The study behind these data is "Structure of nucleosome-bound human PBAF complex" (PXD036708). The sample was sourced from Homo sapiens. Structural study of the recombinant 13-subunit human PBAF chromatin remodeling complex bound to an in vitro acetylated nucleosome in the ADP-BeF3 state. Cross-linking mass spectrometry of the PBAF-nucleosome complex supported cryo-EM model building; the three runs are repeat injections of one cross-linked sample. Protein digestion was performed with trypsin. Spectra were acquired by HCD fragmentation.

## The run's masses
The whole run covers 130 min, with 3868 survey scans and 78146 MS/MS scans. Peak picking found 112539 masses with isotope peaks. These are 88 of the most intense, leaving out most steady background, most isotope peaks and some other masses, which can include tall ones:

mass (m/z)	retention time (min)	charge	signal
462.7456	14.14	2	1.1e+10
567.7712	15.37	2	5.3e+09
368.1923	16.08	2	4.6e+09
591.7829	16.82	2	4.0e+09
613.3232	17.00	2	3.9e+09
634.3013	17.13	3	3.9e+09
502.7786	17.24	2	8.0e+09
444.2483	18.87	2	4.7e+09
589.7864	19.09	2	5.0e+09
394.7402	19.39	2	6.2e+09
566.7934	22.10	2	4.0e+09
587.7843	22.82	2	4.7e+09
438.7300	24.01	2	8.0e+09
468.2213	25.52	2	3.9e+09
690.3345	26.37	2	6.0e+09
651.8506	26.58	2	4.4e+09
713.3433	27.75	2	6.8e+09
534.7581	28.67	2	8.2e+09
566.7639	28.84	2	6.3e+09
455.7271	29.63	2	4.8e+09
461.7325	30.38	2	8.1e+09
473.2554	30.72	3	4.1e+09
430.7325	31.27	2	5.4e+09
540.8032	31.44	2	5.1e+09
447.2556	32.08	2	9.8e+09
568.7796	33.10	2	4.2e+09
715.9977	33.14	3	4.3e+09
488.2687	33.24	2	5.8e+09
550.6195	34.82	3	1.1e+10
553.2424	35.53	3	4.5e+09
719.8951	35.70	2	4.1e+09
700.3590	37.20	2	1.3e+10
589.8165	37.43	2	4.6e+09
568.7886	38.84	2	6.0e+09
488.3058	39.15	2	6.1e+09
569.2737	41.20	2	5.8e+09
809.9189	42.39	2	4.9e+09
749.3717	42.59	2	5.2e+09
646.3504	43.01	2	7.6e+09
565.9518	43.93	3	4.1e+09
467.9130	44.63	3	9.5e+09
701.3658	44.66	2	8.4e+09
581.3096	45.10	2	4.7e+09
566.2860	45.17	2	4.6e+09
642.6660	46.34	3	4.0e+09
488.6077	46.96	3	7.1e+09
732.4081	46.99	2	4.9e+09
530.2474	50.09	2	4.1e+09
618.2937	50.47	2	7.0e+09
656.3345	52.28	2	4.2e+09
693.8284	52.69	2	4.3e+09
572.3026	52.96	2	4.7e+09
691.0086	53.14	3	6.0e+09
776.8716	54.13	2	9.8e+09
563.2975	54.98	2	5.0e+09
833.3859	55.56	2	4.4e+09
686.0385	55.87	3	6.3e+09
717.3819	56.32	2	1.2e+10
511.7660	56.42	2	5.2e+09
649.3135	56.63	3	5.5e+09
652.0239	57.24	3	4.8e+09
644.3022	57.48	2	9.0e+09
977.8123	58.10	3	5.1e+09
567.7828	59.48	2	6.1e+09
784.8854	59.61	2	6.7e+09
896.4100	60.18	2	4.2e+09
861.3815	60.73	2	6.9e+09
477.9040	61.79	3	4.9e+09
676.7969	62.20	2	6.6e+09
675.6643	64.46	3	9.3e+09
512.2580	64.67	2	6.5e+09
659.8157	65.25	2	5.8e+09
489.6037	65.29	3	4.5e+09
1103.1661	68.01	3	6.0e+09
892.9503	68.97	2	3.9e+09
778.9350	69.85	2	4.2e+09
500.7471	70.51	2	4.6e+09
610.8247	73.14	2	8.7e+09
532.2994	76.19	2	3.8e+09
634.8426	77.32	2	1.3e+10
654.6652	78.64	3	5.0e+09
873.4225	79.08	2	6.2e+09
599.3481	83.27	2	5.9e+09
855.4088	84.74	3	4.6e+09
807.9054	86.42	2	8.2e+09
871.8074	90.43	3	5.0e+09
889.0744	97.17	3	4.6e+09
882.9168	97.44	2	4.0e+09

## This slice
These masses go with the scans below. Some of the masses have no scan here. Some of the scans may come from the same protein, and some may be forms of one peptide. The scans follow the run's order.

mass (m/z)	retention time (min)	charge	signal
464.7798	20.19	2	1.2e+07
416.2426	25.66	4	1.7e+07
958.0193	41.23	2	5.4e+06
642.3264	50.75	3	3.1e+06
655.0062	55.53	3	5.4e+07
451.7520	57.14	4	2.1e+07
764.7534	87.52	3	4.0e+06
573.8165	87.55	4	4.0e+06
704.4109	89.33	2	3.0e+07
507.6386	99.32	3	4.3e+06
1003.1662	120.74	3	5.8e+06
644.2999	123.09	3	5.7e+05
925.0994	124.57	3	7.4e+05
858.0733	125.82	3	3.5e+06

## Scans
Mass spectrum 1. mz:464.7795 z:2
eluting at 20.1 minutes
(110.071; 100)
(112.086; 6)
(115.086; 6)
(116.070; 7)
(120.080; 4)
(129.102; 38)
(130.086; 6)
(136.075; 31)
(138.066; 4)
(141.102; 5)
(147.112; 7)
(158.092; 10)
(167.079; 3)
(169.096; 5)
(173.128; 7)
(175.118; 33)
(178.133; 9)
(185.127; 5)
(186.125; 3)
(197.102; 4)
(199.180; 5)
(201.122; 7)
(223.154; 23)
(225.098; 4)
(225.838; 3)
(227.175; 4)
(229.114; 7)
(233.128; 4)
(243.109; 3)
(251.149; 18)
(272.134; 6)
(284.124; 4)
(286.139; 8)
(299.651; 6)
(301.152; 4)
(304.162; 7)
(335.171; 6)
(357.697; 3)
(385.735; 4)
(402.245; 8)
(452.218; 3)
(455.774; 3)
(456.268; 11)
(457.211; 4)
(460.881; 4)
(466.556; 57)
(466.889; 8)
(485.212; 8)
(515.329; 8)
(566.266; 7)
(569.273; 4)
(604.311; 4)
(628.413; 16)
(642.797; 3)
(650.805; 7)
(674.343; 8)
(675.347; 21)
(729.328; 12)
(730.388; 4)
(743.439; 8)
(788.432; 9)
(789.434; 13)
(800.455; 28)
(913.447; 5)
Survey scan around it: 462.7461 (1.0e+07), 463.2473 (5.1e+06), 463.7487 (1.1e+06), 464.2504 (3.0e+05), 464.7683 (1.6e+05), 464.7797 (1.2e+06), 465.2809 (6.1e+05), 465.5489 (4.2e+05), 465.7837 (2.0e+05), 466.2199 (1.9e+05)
Rank 1: KGDLLLNR
Confidence: 0.99
Close rivals: none close
Protein: 26S proteasome non-ATPase regulatory subunit 6 (PSMD6, Q15008)
Assigned peaks:
(110.071; 100) <unassigned>
(112.086; 6) <imm(R-17)>
(115.086; 6) <unassigned>
(116.070; 7) <unassigned>
(120.080; 4) <unassigned>
(129.102; 38) <unassigned>
(130.086; 6) <unassigned>
(136.075; 31) <unassigned>
(138.066; 4) <unassigned>
(141.102; 5) <unassigned>
(147.112; 7) <unassigned>
(158.092; 10) <y1-17>
(167.079; 3) <unassigned>
(169.096; 5) <b2-17>
(173.128; 7) <unassigned>
(175.118; 33) <y1>
(178.133; 9) <unassigned>
(185.127; 5) <unassigned>
(186.125; 3) <b2>
(197.102; 4) <unassigned>
(199.180; 5) <unassigned>
(201.122; 7) <unassigned>
(223.154; 23) <unassigned>
(225.098; 4) <unassigned>
(225.838; 3) <unassigned>
(227.175; 4) <unassigned>
(229.114; 7) <unassigned>
(233.128; 4) <unassigned>
(243.109; 3) <unassigned>
(251.149; 18) <unassigned>
(272.134; 6) <y2-17>
(284.124; 4) <b3-17>
(286.139; 8) <internal GDL>
(299.651; 6) <unassigned>
(301.152; 4) <b3>
(304.162; 7) <unassigned>
(335.171; 6) <unassigned>
(357.697; 3) <unassigned>
(385.735; 4) <unassigned>
(402.245; 8) <y3>
(452.218; 3) <unassigned>
(455.774; 3) <precursor-18^2>
(456.268; 11) <precursor-17^2>
(457.211; 4) <unassigned>
(460.881; 4) <unassigned>
(466.556; 57) <unassigned>
(466.889; 8) <unassigned>
(485.212; 8) <unassigned>
(515.329; 8) <y4>
(566.266; 7) <unassigned>
(569.273; 4) <unassigned>
(604.311; 4) <unassigned>
(628.413; 16) <y5>
(642.797; 3) <unassigned>
(650.805; 7) <unassigned>
(674.343; 8) <unassigned>
(675.347; 21) <unassigned>
(729.328; 12) <unassigned>
(730.388; 4) <unassigned>
(743.439; 8) <y6>
(788.432; 9) <unassigned>
(789.434; 13) <unassigned>
(800.455; 28) <y7>
(913.447; 5) <unassigned>

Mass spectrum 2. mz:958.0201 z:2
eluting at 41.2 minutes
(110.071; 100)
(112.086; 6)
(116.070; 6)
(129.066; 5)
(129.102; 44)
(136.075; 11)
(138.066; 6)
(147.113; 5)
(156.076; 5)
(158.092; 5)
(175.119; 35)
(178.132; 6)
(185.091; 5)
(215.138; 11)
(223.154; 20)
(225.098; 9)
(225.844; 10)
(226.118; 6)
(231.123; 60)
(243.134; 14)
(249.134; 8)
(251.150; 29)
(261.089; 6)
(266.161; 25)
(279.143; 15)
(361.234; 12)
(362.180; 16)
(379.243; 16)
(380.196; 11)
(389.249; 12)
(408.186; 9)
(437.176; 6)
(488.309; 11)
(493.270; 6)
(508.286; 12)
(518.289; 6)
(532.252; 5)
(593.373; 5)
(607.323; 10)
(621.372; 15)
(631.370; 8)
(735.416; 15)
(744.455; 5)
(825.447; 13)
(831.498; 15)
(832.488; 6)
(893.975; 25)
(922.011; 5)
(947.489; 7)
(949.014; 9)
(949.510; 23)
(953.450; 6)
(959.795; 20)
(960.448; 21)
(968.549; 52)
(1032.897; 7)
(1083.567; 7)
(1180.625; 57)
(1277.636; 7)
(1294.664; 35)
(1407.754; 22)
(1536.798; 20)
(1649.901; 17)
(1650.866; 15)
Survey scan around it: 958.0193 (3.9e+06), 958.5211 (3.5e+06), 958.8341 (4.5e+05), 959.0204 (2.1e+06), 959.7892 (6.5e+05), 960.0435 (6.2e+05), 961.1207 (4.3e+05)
Rank 1: KHLEINPDHSIIETLR
Confidence: 0.99
Close rivals: none close
Protein: Heat shock protein HSP 90-alpha (HSP90AA1, P07900)
Assigned peaks:
(110.071; 100) <imm(H)>
(112.086; 6) <imm(R-17)>
(116.070; 6) <unassigned>
(129.066; 5) <unassigned>
(129.102; 44) <unassigned>
(136.075; 11) <unassigned>
(138.066; 6) <unassigned>
(147.113; 5) <unassigned>
(156.076; 5) <unassigned>
(158.092; 5) <y1-17>
(175.119; 35) <y1>
(178.132; 6) <unassigned>
(185.091; 5) <unassigned>
(215.138; 11) <internal TL>
(223.154; 20) <internal HL-28>
(225.098; 9) <internal HS>
(225.844; 10) <unassigned>
(226.118; 6) <unassigned>
(231.123; 60) <unassigned>
(243.134; 14) <internal LE>
(249.134; 8) <b2-17>
(251.150; 29) <internal HL>
(261.089; 6) <unassigned>
(266.161; 25) <b2>
(279.143; 15) <unassigned>
(361.234; 12) <b3-18>
(362.180; 16) <unassigned>
(379.243; 16) <b3>
(380.196; 11) <unassigned>
(389.249; 12) <y3>
(408.186; 9) <unassigned>
(437.176; 6) <internal PDHS>
(488.309; 11) <unassigned>
(493.270; 6) <unassigned>
(508.286; 12) <b4>
(518.289; 6) <y4>
(532.252; 5) <unassigned>
(593.373; 5) <a5>
(607.323; 10) <unassigned>
(621.372; 15) <b5>
(631.370; 8) <y5>
(735.416; 15) <b6>
(744.455; 5) <y6>
(825.447; 13) <y14^2>
(831.498; 15) <y7>
(832.488; 6) <unassigned>
(893.975; 25) <y15^2>
(922.011; 5) <unassigned>
(947.489; 7) <b8>
(949.014; 9) <precursor-18^2>
(949.510; 23) <precursor-17^2>
(953.450; 6) <unassigned>
(959.795; 20) <unassigned>
(960.448; 21) <unassigned>
(968.549; 52) <y8>
(1032.897; 7) <unassigned>
(1083.567; 7) <y9>
(1180.625; 57) <y10>
(1277.636; 7) <y11-17>
(1294.664; 35) <y11>
(1407.754; 22) <y12>
(1536.798; 20) <y13>
(1649.901; 17) <y14>
(1650.866; 15) <unassigned>

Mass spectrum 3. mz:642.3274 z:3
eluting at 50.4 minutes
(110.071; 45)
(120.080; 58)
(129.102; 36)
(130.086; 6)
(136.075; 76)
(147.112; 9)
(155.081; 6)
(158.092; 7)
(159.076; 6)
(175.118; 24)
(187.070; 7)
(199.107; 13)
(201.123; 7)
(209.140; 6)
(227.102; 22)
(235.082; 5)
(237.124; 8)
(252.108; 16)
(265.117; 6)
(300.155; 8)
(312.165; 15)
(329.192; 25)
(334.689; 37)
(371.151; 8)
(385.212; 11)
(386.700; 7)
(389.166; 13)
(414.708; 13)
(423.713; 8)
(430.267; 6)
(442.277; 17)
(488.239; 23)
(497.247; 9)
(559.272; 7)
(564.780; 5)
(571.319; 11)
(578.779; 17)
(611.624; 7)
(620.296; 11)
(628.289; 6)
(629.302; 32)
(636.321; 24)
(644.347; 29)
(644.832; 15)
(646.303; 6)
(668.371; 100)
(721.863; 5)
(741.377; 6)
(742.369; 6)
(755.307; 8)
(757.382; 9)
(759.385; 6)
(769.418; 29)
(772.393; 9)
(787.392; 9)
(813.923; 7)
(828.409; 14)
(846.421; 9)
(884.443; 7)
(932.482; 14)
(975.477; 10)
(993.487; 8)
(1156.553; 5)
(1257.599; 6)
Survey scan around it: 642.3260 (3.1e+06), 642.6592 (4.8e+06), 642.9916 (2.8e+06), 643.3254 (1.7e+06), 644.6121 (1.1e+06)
Rank 1: NHHVASLSFYTPEIPGR
Confidence: 0.90
Close rivals: none close
Protein: Activating signal cointegrator 1 complex subunit 3 (ASCC3, Q8N3C0)
Assigned peaks:
(110.071; 45) <imm(H)>
(120.080; 58) <imm(F)>
(129.102; 36) <unassigned>
(130.086; 6) <unassigned>
(136.075; 76) <imm(Y)>
(147.112; 9) <unassigned>
(155.081; 6) <internal PG>
(158.092; 7) <y1-17>
(159.076; 6) <internal AS>
(175.118; 24) <y1>
(187.070; 7) <unassigned>
(199.107; 13) <internal TP>
(201.123; 7) <internal SL>
(209.140; 6) <unassigned>
(227.102; 22) <internal PE>
(235.082; 5) <b2-17>
(237.124; 8) <internal YT-28>
(252.108; 16) <b2>
(265.117; 6) <internal YT>
(300.155; 8) <unassigned>
(312.165; 15) <y3-17>
(329.192; 25) <y3>
(334.689; 37) <y6^2>
(371.151; 8) <unassigned>
(385.212; 11) <y7^2>
(386.700; 7) <unassigned>
(389.166; 13) <b3>
(414.708; 13) <b8-18^2>
(423.713; 8) <b8^2>
(430.267; 6) <unassigned>
(442.277; 17) <y4>
(488.239; 23) <b4>
(497.247; 9) <b9^2>
(559.272; 7) <b5>
(564.780; 5) <unassigned>
(571.319; 11) <y5>
(578.779; 17) <b10^2>
(611.624; 7) <unassigned>
(620.296; 11) <b11-18^2>
(628.289; 6) <b6-18>
(629.302; 32) <b11^2>
(636.321; 24) <precursor-18^3>
(644.347; 29) <unassigned>
(644.832; 15) <unassigned>
(646.303; 6) <b6>
(668.371; 100) <y6>
(721.863; 5) <unassigned>
(741.377; 6) <b7-18>
(742.369; 6) <unassigned>
(755.307; 8) <unassigned>
(757.382; 9) <unassigned>
(759.385; 6) <b7>
(769.418; 29) <y7>
(772.393; 9) <unassigned>
(787.392; 9) <unassigned>
(813.923; 7) <unassigned>
(828.409; 14) <b8-18>
(846.421; 9) <b8>
(884.443; 7) <unassigned>
(932.482; 14) <y8>
(975.477; 10) <b9-18>
(993.487; 8) <b9>
(1156.553; 5) <b10>
(1257.599; 6) <b11>

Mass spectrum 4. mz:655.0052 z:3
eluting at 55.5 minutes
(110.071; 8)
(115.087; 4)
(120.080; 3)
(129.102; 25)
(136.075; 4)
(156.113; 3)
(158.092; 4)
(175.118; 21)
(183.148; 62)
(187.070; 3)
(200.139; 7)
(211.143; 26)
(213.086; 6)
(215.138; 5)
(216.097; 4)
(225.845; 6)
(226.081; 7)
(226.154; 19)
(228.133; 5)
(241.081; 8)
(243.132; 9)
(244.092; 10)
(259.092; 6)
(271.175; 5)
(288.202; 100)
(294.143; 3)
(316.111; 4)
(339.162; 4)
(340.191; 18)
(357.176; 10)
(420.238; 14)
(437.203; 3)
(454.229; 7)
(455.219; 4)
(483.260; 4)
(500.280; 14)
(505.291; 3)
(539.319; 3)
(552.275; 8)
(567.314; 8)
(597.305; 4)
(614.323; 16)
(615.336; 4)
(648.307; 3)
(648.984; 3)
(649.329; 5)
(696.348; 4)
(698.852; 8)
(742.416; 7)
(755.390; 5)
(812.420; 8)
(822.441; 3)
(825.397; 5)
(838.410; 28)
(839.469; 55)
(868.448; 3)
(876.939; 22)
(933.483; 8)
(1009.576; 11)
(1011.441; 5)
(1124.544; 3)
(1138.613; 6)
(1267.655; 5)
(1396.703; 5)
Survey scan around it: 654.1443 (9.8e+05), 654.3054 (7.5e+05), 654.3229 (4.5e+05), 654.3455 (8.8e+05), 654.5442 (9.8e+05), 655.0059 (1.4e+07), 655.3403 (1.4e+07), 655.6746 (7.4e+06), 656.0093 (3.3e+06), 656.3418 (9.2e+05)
Rank 1: PLENLEEEGLPKNPDLR
Confidence: 0.99
Close rivals: none close
Protein: 26S proteasome non-ATPase regulatory subunit 6 (PSMD6, Q15008)
Assigned peaks:
(110.071; 8) <unassigned>
(115.087; 4) <unassigned>
(120.080; 3) <unassigned>
(129.102; 25) <unassigned>
(136.075; 4) <unassigned>
(156.113; 3) <unassigned>
(158.092; 4) <y1-17>
(175.118; 21) <y1>
(183.148; 62) <a2>
(187.070; 3) <internal EG>
(200.139; 7) <internal NL-28>
(211.143; 26) <b2>
(213.086; 6) <internal PD>
(215.138; 5) <internal LE-28>
(216.097; 4) <internal EN-28>
(225.845; 6) <unassigned>
(226.081; 7) <internal EN-18>
(226.154; 19) <internal PK>
(228.133; 5) <internal NL>
(241.081; 8) <internal EE-18>
(243.132; 9) <internal LE>
(244.092; 10) <internal EN>
(259.092; 6) <internal EE>
(271.175; 5) <y2-17>
(288.202; 100) <y2>
(294.143; 3) <unassigned>
(316.111; 4) <internal EEG>
(339.162; 4) <internal LEN-18>
(340.191; 18) <unassigned>
(357.176; 10) <internal LEN>
(420.238; 14) <y7^2>
(437.203; 3) <b4-17>
(454.229; 7) <b4>
(455.219; 4) <unassigned>
(483.260; 4) <unassigned>
(500.280; 14) <y4>
(505.291; 3) <y9^2>
(539.319; 3) <a5>
(552.275; 8) <internal PKNPD>
(567.314; 8) <b5>
(597.305; 4) <unassigned>
(614.323; 16) <y5>
(615.336; 4) <unassigned>
(648.307; 3) <unassigned>
(648.984; 3) <unassigned>
(649.329; 5) <precursor-17^3>
(696.348; 4) <b6>
(698.852; 8) <y12^2>
(742.416; 7) <y6>
(755.390; 5) <y13^2>
(812.420; 8) <y14^2>
(822.441; 3) <y7-17>
(825.397; 5) <b7>
(838.410; 28) <b15^2>
(839.469; 55) <y7>
(868.448; 3) <unassigned>
(876.939; 22) <y15^2>
(933.483; 8) <y16^2>
(1009.576; 11) <y9>
(1011.441; 5) <unassigned>
(1124.544; 3) <b10>
(1138.613; 6) <y10>
(1267.655; 5) <y11>
(1396.703; 5) <y12>

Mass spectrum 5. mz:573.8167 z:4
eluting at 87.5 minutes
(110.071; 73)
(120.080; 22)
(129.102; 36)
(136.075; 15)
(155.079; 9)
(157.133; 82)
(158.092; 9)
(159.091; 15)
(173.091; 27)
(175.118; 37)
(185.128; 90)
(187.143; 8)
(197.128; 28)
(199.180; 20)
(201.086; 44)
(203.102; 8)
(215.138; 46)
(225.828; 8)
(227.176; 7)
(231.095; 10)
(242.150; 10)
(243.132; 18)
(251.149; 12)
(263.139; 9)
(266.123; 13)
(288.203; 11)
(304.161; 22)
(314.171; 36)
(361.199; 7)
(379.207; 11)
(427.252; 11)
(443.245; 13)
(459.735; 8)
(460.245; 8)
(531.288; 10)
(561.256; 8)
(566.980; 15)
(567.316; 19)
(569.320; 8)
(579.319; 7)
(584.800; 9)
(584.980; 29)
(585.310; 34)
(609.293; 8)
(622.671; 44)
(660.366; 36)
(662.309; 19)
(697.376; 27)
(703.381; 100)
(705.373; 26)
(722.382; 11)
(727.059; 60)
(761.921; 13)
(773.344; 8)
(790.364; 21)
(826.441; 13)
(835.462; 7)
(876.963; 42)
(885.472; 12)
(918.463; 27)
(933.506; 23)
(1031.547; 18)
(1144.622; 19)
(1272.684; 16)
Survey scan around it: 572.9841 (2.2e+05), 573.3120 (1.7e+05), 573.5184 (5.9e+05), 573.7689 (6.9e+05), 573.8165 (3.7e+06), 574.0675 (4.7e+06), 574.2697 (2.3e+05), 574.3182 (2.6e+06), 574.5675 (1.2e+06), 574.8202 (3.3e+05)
Rank 1: IAELLTELHQLIKQTQEER
Confidence: 0.99
Close rivals: none close
Protein: SAGA-associated factor 29 (SGF29, Q96ES7)
Assigned peaks:
(110.071; 73) <imm(H)>
(120.080; 22) <unassigned>
(129.102; 36) <unassigned>
(136.075; 15) <unassigned>
(155.079; 9) <unassigned>
(157.133; 82) <a2>
(158.092; 9) <y1-17>
(159.091; 15) <unassigned>
(173.091; 27) <internal AE-28>
(175.118; 37) <y1>
(185.128; 90) <b2>
(187.143; 8) <internal LT-28>
(197.128; 28) <internal LT-18>
(199.180; 20) <internal LL-28>
(201.086; 44) <internal AE>
(203.102; 8) <internal TE-28>
(215.138; 46) <internal LT>
(225.828; 8) <unassigned>
(227.176; 7) <internal LL>
(231.095; 10) <internal TE>
(242.150; 10) <internal QL>
(243.132; 18) <internal EL>
(251.149; 12) <internal LH>
(263.139; 9) <unassigned>
(266.123; 13) <internal HQ>
(288.203; 11) <unassigned>
(304.161; 22) <y2>
(314.171; 36) <b3>
(361.199; 7) <unassigned>
(379.207; 11) <internal LHQ>
(427.252; 11) <b4>
(443.245; 13) <unassigned>
(459.735; 8) <y7^2>
(460.245; 8) <unassigned>
(531.288; 10) <unassigned>
(561.256; 8) <y4>
(566.980; 15) <unassigned>
(567.316; 19) <unassigned>
(569.320; 8) <precursor-18^4>
(579.319; 7) <unassigned>
(584.800; 9) <unassigned>
(584.980; 29) <y14^3>
(585.310; 34) <y14^3 isotope>
(609.293; 8) <unassigned>
(622.671; 44) <y15^3>
(660.366; 36) <y16^3>
(662.309; 19) <y5>
(697.376; 27) <unassigned>
(703.381; 100) <y17^3>
(705.373; 26) <y11^2>
(722.382; 11) <unassigned>
(727.059; 60) <y18^3>
(761.921; 13) <y12^2>
(773.344; 8) <y6-17>
(790.364; 21) <y6>
(826.441; 13) <y13^2>
(835.462; 7) <unassigned>
(876.963; 42) <y14^2>
(885.472; 12) <unassigned>
(918.463; 27) <y7>
(933.506; 23) <y15^2>
(1031.547; 18) <y8>
(1144.622; 19) <y9>
(1272.684; 16) <y10>

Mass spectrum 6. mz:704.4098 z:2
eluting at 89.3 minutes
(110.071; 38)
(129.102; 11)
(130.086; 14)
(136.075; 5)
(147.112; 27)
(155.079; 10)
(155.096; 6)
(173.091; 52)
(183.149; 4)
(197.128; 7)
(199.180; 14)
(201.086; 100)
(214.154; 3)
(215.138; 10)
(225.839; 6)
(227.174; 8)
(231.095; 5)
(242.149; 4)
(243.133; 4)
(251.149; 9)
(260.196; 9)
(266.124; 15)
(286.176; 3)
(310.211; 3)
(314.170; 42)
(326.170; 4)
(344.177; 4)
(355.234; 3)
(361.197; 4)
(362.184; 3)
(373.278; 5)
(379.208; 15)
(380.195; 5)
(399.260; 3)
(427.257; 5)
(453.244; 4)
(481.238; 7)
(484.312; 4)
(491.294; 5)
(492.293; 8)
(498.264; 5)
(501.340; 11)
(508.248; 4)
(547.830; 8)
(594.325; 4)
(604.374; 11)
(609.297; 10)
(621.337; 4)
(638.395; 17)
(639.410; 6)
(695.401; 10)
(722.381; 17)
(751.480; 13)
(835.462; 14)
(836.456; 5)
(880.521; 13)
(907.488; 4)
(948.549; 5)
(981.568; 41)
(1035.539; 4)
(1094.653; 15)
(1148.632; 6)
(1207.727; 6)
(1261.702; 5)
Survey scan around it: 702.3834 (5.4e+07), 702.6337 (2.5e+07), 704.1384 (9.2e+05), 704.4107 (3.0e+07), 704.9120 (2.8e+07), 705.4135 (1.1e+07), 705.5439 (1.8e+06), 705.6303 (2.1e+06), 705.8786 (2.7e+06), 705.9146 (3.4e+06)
Relative to scan 5, this peptide measures about 884.43 Da lighter. Shifted by that mass, divided by the ion's charge: that scan's y8 to 147.11 (y1 here), y9 to 260.20 (y2 here), y15^2 to 491.29 (y8^2 here).
Rank 1: AELLTELHQLIK
Confidence: 0.99
Close rivals: none close
Protein: SAGA-associated factor 29 (SGF29, Q96ES7)
Assigned peaks:
(110.071; 38) <imm(H)>
(129.102; 11) <y1-18>
(130.086; 14) <y1-17>
(136.075; 5) <unassigned>
(147.112; 27) <y1>
(155.079; 10) <unassigned>
(155.096; 6) <unassigned>
(173.091; 52) <a2>
(183.149; 4) <unassigned>
(197.128; 7) <internal LT-18>
(199.180; 14) <internal LL-28>
(201.086; 100) <b2>
(214.154; 3) <internal QL-28>
(215.138; 10) <internal LT>
(225.839; 6) <unassigned>
(227.174; 8) <internal LL>
(231.095; 5) <internal TE>
(242.149; 4) <internal QL>
(243.133; 4) <internal EL>
(251.149; 9) <internal LH>
(260.196; 9) <y2>
(266.124; 15) <internal HQ>
(286.176; 3) <a3>
(310.211; 3) <unassigned>
(314.170; 42) <b3>
(326.170; 4) <unassigned>
(344.177; 4) <unassigned>
(355.234; 3) <internal QLI>
(361.197; 4) <unassigned>
(362.184; 3) <unassigned>
(373.278; 5) <y3>
(379.208; 15) <internal LHQ>
(380.195; 5) <unassigned>
(399.260; 3) <a4>
(427.257; 5) <b4>
(453.244; 4) <unassigned>
(481.238; 7) <internal TELH>
(484.312; 4) <y4-17>
(491.294; 5) <y8^2>
(492.293; 8) <internal LHQL>
(498.264; 5) <unassigned>
(501.340; 11) <y4>
(508.248; 4) <internal ELHQ>
(547.830; 8) <y9^2>
(594.325; 4) <unassigned>
(604.374; 11) <y10^2>
(609.297; 10) <unassigned>
(621.337; 4) <unassigned>
(638.395; 17) <y5>
(639.410; 6) <unassigned>
(695.401; 10) <precursor-18^2>
(722.381; 17) <unassigned>
(751.480; 13) <y6>
(835.462; 14) <unassigned>
(836.456; 5) <unassigned>
(880.521; 13) <y7>
(907.488; 4) <b8>
(948.549; 5) <unassigned>
(981.568; 41) <y8>
(1035.539; 4) <b9>
(1094.653; 15) <y9>
(1148.632; 6) <b10>
(1207.727; 6) <y10>
(1261.702; 5) <b11>

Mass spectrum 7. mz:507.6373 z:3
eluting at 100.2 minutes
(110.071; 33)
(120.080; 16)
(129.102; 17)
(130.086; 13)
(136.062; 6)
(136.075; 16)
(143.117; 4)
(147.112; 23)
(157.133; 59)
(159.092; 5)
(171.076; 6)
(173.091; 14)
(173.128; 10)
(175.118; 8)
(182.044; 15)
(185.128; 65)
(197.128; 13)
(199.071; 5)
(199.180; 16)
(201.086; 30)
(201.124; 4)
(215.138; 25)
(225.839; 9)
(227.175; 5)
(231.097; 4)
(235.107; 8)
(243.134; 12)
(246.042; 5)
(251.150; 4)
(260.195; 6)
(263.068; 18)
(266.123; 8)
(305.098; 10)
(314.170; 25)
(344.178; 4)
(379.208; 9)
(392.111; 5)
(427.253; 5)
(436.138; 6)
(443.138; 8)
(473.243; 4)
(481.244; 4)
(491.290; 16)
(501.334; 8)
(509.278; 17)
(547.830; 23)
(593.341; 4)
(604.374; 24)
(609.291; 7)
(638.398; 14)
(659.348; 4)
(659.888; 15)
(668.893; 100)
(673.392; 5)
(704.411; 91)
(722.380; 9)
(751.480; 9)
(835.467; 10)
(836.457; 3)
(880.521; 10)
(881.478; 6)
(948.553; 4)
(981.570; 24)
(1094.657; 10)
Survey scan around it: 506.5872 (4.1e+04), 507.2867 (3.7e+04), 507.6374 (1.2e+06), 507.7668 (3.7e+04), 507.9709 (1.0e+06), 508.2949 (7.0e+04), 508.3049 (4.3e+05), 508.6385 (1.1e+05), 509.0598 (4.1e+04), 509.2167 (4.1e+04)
Compared with scan 6, the neutral mass is about 113.09 Da heavier. Shared peaks include scan 6's y5, y6, y7, y8, y8^2, y9, y9^2 and y10^2. Moved by the same mass: that scan's b2 to 314.17 (b3 here), b3 to 427.25 (b4 here).
Rank 1: IAELLTELHQLIK
Confidence: 0.99
Close rivals: none close
Protein: SAGA-associated factor 29 (SGF29, Q96ES7)
Assigned peaks:
(110.071; 33) <imm(H)>
(120.080; 16) <unassigned>
(129.102; 17) <y1-18>
(130.086; 13) <y1-17>
(136.062; 6) <unassigned>
(136.075; 16) <unassigned>
(143.117; 4) <unassigned>
(147.112; 23) <y1>
(157.133; 59) <a2>
(159.092; 5) <unassigned>
(171.076; 6) <unassigned>
(173.091; 14) <internal AE-28>
(173.128; 10) <unassigned>
(175.118; 8) <unassigned>
(182.044; 15) <unassigned>
(185.128; 65) <b2>
(197.128; 13) <internal LT-18>
(199.071; 5) <unassigned>
(199.180; 16) <internal LL-28>
(201.086; 30) <internal AE>
(201.124; 4) <unassigned>
(215.138; 25) <internal LT>
(225.839; 9) <unassigned>
(227.175; 5) <internal LL>
(231.097; 4) <internal TE>
(235.107; 8) <unassigned>
(243.134; 12) <internal EL>
(246.042; 5) <unassigned>
(251.150; 4) <internal LH>
(260.195; 6) <y2>
(263.068; 18) <unassigned>
(266.123; 8) <internal HQ>
(305.098; 10) <unassigned>
(314.170; 25) <b3>
(344.178; 4) <internal LTE>
(379.208; 9) <internal LHQ>
(392.111; 5) <unassigned>
(427.253; 5) <b4>
(436.138; 6) <unassigned>
(443.138; 8) <unassigned>
(473.243; 4) <unassigned>
(481.244; 4) <unassigned>
(491.290; 16) <y8^2>
(501.334; 8) <y4>
(509.278; 17) <unassigned>
(547.830; 23) <y9^2>
(593.341; 4) <unassigned>
(604.374; 24) <y10^2>
(609.291; 7) <unassigned>
(638.398; 14) <y5>
(659.348; 4) <unassigned>
(659.888; 15) <y11-18^2>
(668.893; 100) <y11^2>
(673.392; 5) <unassigned>
(704.411; 91) <y12^2>
(722.380; 9) <unassigned>
(751.480; 9) <y6>
(835.467; 10) <unassigned>
(836.457; 3) <unassigned>
(880.521; 10) <y7>
(881.478; 6) <unassigned>
(948.553; 4) <unassigned>
(981.570; 24) <y8>
(1094.657; 10) <y9>

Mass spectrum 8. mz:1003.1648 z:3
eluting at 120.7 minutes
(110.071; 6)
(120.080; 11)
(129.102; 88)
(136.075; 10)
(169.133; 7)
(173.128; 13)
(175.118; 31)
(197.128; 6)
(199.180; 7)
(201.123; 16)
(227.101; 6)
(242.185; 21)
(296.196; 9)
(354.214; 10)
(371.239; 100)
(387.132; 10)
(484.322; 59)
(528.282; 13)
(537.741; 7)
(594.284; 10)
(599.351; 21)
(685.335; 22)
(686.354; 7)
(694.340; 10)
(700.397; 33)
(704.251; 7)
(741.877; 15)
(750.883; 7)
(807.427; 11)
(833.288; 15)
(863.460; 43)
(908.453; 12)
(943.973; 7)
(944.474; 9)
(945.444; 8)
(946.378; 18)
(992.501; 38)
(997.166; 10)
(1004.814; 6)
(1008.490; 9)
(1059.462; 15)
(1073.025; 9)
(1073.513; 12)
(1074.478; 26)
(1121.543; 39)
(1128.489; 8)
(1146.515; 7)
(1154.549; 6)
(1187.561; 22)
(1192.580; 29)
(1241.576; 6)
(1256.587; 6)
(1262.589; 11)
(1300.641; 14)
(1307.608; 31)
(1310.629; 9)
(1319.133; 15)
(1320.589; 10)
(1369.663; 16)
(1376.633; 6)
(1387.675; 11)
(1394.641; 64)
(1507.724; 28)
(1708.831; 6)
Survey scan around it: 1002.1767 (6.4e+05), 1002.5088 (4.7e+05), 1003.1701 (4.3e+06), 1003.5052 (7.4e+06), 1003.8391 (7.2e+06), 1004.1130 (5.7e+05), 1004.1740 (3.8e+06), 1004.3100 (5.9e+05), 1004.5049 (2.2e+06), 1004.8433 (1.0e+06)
Rank 1: LKPEC[+57.0215]STEELLSILSDAEEYTDLPVR
Confidence: 0.99
Close rivals: none close
Protein: Activating signal cointegrator 1 complex subunit 3 (ASCC3, Q8N3C0)
Assigned peaks:
(110.071; 6) <unassigned>
(120.080; 11) <unassigned>
(129.102; 88) <unassigned>
(136.075; 10) <imm(Y)>
(169.133; 7) <internal PV-28>
(173.128; 13) <internal LS-28>
(175.118; 31) <y1>
(197.128; 6) <internal PV>
(199.180; 7) <unassigned>
(201.123; 16) <internal LS>
(227.101; 6) <internal PE>
(242.185; 21) <b2>
(296.196; 9) <unassigned>
(354.214; 10) <y3-17>
(371.239; 100) <y3>
(387.132; 10) <internal PEC[+57.0215]>
(484.322; 59) <y4>
(528.282; 13) <unassigned>
(537.741; 7) <b9^2>
(594.284; 10) <b10^2>
(599.351; 21) <y5>
(685.335; 22) <b12-18^2>
(686.354; 7) <unassigned>
(694.340; 10) <b12^2>
(700.397; 33) <y6>
(704.251; 7) <internal PEC[+57.0215]STE>
(741.877; 15) <b13-18^2>
(750.883; 7) <b13^2>
(807.427; 11) <b14^2>
(833.288; 15) <unassigned>
(863.460; 43) <y7>
(908.453; 12) <b16^2>
(943.973; 7) <b17^2>
(944.474; 9) <b17^2 isotope>
(945.444; 8) <unassigned>
(946.378; 18) <unassigned>
(992.501; 38) <y8>
(997.166; 10) <precursor-18^3>
(1004.814; 6) <unassigned>
(1008.490; 9) <b18^2>
(1059.462; 15) <unassigned>
(1073.025; 9) <unassigned>
(1073.513; 12) <unassigned>
(1074.478; 26) <b9>
(1121.543; 39) <y9>
(1128.489; 8) <unassigned>
(1146.515; 7) <unassigned>
(1154.549; 6) <b20^2>
(1187.561; 22) <b10>
(1192.580; 29) <y10>
(1241.576; 6) <unassigned>
(1256.587; 6) <unassigned>
(1262.589; 11) <b22^2>
(1300.641; 14) <b11>
(1307.608; 31) <y11>
(1310.629; 9) <unassigned>
(1319.133; 15) <b23^2>
(1320.589; 10) <unassigned>
(1369.663; 16) <b12-18>
(1376.633; 6) <y12-18>
(1387.675; 11) <b12>
(1394.641; 64) <y12>
(1507.724; 28) <y13>
(1708.831; 6) <unassigned>

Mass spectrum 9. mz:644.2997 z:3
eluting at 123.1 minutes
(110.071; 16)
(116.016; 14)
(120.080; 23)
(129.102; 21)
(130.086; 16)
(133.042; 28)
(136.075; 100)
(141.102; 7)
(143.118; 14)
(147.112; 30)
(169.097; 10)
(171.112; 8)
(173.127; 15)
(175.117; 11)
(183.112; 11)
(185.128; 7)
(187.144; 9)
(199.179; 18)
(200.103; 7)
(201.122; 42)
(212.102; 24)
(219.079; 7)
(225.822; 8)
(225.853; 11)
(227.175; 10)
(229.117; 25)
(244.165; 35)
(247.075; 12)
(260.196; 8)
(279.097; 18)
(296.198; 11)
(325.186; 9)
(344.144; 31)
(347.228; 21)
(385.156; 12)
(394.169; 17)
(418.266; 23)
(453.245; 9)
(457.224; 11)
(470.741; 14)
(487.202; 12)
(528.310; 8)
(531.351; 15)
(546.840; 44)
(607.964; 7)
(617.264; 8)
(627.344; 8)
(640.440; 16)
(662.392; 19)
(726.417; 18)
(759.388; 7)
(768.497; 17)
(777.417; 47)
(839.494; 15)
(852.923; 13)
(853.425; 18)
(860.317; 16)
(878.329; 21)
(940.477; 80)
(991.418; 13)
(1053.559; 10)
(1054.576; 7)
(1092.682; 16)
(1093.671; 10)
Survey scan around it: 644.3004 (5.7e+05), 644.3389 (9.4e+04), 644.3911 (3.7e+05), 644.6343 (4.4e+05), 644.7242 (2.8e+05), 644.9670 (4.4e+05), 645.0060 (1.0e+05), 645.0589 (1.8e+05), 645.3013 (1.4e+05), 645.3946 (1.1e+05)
Rank 1: VEDLC[+57.0215]C[+57.0215]TLYDMLASIK
Confidence: 0.99
Close rivals: none close
Protein: Activating signal cointegrator 1 complex subunit 3 (ASCC3, Q8N3C0)
Assigned peaks:
(110.071; 16) <unassigned>
(116.016; 14) <unassigned>
(120.080; 23) <unassigned>
(129.102; 21) <y1-18>
(130.086; 16) <y1-17>
(133.042; 28) <imm(C(cam))>
(136.075; 100) <imm(Y)>
(141.102; 7) <unassigned>
(143.118; 14) <unassigned>
(147.112; 30) <y1>
(169.097; 10) <unassigned>
(171.112; 8) <unassigned>
(173.127; 15) <unassigned>
(175.117; 11) <unassigned>
(183.112; 11) <unassigned>
(185.128; 7) <internal LA>
(187.144; 9) <unassigned>
(199.179; 18) <unassigned>
(200.103; 7) <unassigned>
(201.122; 42) <a2>
(212.102; 24) <unassigned>
(219.079; 7) <internal DM-28>
(225.822; 8) <unassigned>
(225.853; 11) <unassigned>
(227.175; 10) <unassigned>
(229.117; 25) <b2>
(244.165; 35) <unassigned>
(247.075; 12) <internal DM>
(260.196; 8) <y2>
(279.097; 18) <internal YD>
(296.198; 11) <unassigned>
(325.186; 9) <unassigned>
(344.144; 31) <b3>
(347.228; 21) <y3>
(385.156; 12) <unassigned>
(394.169; 17) <unassigned>
(418.266; 23) <y4>
(453.245; 9) <unassigned>
(457.224; 11) <b4>
(470.741; 14) <y8^2>
(487.202; 12) <unassigned>
(528.310; 8) <unassigned>
(531.351; 15) <y5>
(546.840; 44) <unassigned>
(607.964; 7) <unassigned>
(617.264; 8) <b5>
(627.344; 8) <unassigned>
(640.440; 16) <unassigned>
(662.392; 19) <y6>
(726.417; 18) <unassigned>
(759.388; 7) <unassigned>
(768.497; 17) <unassigned>
(777.417; 47) <y7>
(839.494; 15) <unassigned>
(852.923; 13) <unassigned>
(853.425; 18) <unassigned>
(860.317; 16) <b7-18>
(878.329; 21) <b7>
(940.477; 80) <y8>
(991.418; 13) <b8>
(1053.559; 10) <y9>
(1054.576; 7) <unassigned>
(1092.682; 16) <unassigned>
(1093.671; 10) <unassigned>
Another precursor seems to contribute: VTIAQGGVLPNIQAVLLPK, 3+, precursor 644.39. Ions: y2 244.17; b7 627.34; y6 640.44; b8 726.42; y7 768.50; b9 839.49

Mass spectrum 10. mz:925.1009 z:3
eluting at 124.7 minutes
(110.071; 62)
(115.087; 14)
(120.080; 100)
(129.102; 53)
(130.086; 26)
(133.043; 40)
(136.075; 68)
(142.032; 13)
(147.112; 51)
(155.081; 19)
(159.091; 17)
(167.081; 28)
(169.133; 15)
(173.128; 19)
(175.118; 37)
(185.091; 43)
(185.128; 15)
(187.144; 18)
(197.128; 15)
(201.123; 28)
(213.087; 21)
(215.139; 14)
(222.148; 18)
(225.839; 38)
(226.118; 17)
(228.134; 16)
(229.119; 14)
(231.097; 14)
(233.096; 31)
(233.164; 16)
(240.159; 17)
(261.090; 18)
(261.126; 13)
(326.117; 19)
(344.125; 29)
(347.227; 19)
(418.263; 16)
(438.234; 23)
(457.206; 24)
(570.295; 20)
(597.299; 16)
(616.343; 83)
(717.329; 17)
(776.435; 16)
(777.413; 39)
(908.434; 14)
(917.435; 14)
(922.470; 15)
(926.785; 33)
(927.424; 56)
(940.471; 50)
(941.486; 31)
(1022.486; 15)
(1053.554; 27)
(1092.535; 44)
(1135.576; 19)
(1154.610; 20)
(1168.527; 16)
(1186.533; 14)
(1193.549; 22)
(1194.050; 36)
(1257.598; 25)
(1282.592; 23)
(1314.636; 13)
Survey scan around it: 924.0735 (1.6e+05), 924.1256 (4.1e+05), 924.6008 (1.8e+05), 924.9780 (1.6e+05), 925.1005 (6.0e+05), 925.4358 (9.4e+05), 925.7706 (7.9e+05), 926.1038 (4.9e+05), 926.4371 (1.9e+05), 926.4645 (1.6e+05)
Compared with scan 9, the neutral mass is about 842.40 Da heavier. Recurring here: scan 9's y1, y3, y4, y7, y8 and y9. Shifted by that mass: that scan's b3 to 1186.53 (b10 here).
Rank 1: EMTEVPRVEDLC[+57.0215]C[+57.0215]TLYDMLASIK
Confidence: 0.99
Close rivals: none close
Protein: Activating signal cointegrator 1 complex subunit 3 (ASCC3, Q8N3C0)
Assigned peaks:
(110.071; 62) <unassigned>
(115.087; 14) <unassigned>
(120.080; 100) <unassigned>
(129.102; 53) <y1-18>
(130.086; 26) <y1-17>
(133.043; 40) <imm(C(cam))>
(136.075; 68) <imm(Y)>
(142.032; 13) <unassigned>
(147.112; 51) <y1>
(155.081; 19) <unassigned>
(159.091; 17) <unassigned>
(167.081; 28) <unassigned>
(169.133; 15) <unassigned>
(173.128; 19) <unassigned>
(175.118; 37) <unassigned>
(185.091; 43) <unassigned>
(185.128; 15) <unassigned>
(187.144; 18) <unassigned>
(197.128; 15) <unassigned>
(201.123; 28) <y4-17^2>
(213.087; 21) <unassigned>
(215.139; 14) <unassigned>
(222.148; 18) <unassigned>
(225.839; 38) <unassigned>
(226.118; 17) <unassigned>
(228.134; 16) <unassigned>
(229.119; 14) <unassigned>
(231.097; 14) <unassigned>
(233.096; 31) <a2>
(233.164; 16) <unassigned>
(240.159; 17) <unassigned>
(261.090; 18) <b2>
(261.126; 13) <unassigned>
(326.117; 19) <unassigned>
(344.125; 29) <b3-18>
(347.227; 19) <y3>
(418.263; 16) <y4>
(438.234; 23) <unassigned>
(457.206; 24) <unassigned>
(570.295; 20) <unassigned>
(597.299; 16) <internal PRVED>
(616.343; 83) <unassigned>
(717.329; 17) <unassigned>
(776.435; 16) <unassigned>
(777.413; 39) <y7>
(908.434; 14) <unassigned>
(917.435; 14) <unassigned>
(922.470; 15) <y8-18>
(926.785; 33) <unassigned>
(927.424; 56) <unassigned>
(940.471; 50) <y8>
(941.486; 31) <unassigned>
(1022.486; 15) <unassigned>
(1053.554; 27) <y9>
(1092.535; 44) <y18^2>
(1135.576; 19) <unassigned>
(1154.610; 20) <y10>
(1168.527; 16) <b10-18>
(1186.533; 14) <b10>
(1193.549; 22) <unassigned>
(1194.050; 36) <unassigned>
(1257.598; 25) <unassigned>
(1282.592; 23) <b11-17>
(1314.636; 13) <y11>

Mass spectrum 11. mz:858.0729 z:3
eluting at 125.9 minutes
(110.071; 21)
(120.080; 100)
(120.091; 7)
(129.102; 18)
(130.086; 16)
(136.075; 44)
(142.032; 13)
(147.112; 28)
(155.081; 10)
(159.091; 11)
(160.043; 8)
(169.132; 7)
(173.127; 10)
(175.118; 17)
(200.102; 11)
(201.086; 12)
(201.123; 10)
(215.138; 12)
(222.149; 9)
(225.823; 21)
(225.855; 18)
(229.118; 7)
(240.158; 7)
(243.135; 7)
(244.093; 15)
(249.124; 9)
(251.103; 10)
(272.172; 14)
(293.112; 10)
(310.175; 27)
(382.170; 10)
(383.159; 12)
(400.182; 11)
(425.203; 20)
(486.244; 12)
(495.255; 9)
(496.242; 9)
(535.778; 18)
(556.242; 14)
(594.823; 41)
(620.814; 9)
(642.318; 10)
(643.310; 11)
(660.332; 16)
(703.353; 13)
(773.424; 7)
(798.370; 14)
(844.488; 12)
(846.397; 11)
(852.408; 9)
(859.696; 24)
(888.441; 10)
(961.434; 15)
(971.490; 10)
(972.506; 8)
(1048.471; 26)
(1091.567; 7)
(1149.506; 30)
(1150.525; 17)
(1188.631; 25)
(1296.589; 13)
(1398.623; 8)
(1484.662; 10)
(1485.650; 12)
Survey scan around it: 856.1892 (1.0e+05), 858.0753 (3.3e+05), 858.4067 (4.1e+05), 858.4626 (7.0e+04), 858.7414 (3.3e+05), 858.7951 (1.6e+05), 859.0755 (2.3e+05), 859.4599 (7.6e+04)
Rank 1: QAAELFLDTVSTFTSYELMDYK
Confidence: 0.99
Close rivals: none close
Protein: 26S proteasome non-ATPase regulatory subunit 6 (PSMD6, Q15008)
Assigned peaks:
(110.071; 21) <unassigned>
(120.080; 100) <imm(F)>
(120.091; 7) <unassigned>
(129.102; 18) <y1-18>
(130.086; 16) <y1-17>
(136.075; 44) <imm(Y)>
(142.032; 13) <unassigned>
(147.112; 28) <y1>
(155.081; 10) <unassigned>
(159.091; 11) <unassigned>
(160.043; 8) <unassigned>
(169.132; 7) <unassigned>
(173.127; 10) <internal TV-28>
(175.118; 17) <unassigned>
(200.102; 11) <b2>
(201.086; 12) <internal AE>
(201.123; 10) <internal TV>
(215.138; 12) <internal EL-28>
(222.149; 9) <unassigned>
(225.823; 21) <unassigned>
(225.855; 18) <unassigned>
(229.118; 7) <internal LD>
(240.158; 7) <unassigned>
(243.135; 7) <internal EL>
(244.093; 15) <unassigned>
(249.124; 9) <internal TF>
(251.103; 10) <internal SY>
(272.172; 14) <unassigned>
(293.112; 10) <internal YE>
(310.175; 27) <y2>
(382.170; 10) <b4-18>
(383.159; 12) <b4-17>
(400.182; 11) <b4>
(425.203; 20) <y3>
(486.244; 12) <unassigned>
(495.255; 9) <b5-18>
(496.242; 9) <b5-17>
(535.778; 18) <unassigned>
(556.242; 14) <y4>
(594.823; 41) <unassigned>
(620.814; 9) <unassigned>
(642.318; 10) <b6-18>
(643.310; 11) <b6-17>
(660.332; 16) <b6>
(703.353; 13) <unassigned>
(773.424; 7) <b7>
(798.370; 14) <y6>
(844.488; 12) <unassigned>
(846.397; 11) <unassigned>
(852.408; 9) <precursor-17^3>
(859.696; 24) <unassigned>
(888.441; 10) <b8>
(961.434; 15) <y7>
(971.490; 10) <b9-18>
(972.506; 8) <unassigned>
(1048.471; 26) <y8>
(1091.567; 7) <unassigned>
(1149.506; 30) <y9>
(1150.525; 17) <unassigned>
(1188.631; 25) <unassigned>
(1296.589; 13) <y10>
(1398.623; 8) <unassigned>
(1484.662; 10) <y12>
(1485.650; 12) <unassigned>

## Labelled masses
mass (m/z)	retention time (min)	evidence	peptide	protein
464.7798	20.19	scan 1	KGDLLLNR	PSMD6
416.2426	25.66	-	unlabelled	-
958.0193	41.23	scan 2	KHLEINPDHSIIETLR	HSP90AA1
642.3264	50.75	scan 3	NHHVASLSFYTPEIPGR	ASCC3
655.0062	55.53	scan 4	PLENLEEEGLPKNPDLR	PSMD6
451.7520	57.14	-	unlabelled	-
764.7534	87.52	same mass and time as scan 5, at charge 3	IAELLTELHQLIKQTQEER	SGF29
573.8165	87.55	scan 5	IAELLTELHQLIKQTQEER	SGF29
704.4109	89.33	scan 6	AELLTELHQLIK	SGF29
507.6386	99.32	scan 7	IAELLTELHQLIK	SGF29
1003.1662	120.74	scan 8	LKPEC[+57.0215]STEELLSILSDAEEYTDLPVR	ASCC3
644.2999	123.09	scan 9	VEDLC[+57.0215]C[+57.0215]TLYDMLASIK	ASCC3
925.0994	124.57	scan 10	EMTEVPRVEDLC[+57.0215]C[+57.0215]TLYDMLASIK	ASCC3
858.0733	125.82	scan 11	QAAELFLDTVSTFTSYELMDYK	PSMD6

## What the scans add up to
- Scans 1, 4 and 11: 3 peptides of 26S proteasome non-ATPase regulatory subunit 6 (PSMD6, Q15008). These scans cover residues 2-18, 196-217 and 372-379 of its 389 residues.
- Scans 3, 8, 9 and 10: 4 peptides of Activating signal cointegrator 1 complex subunit 3 (ASCC3, Q8N3C0). These scans cover residues 237-259, 1836-1861 and 2138-2154 of its 2202 residues.
- Scans 5, 6 and 7: 3 peptides of SAGA-associated factor 29 (SGF29, Q96ES7). These scans cover residues 10-28 of its 293 residues.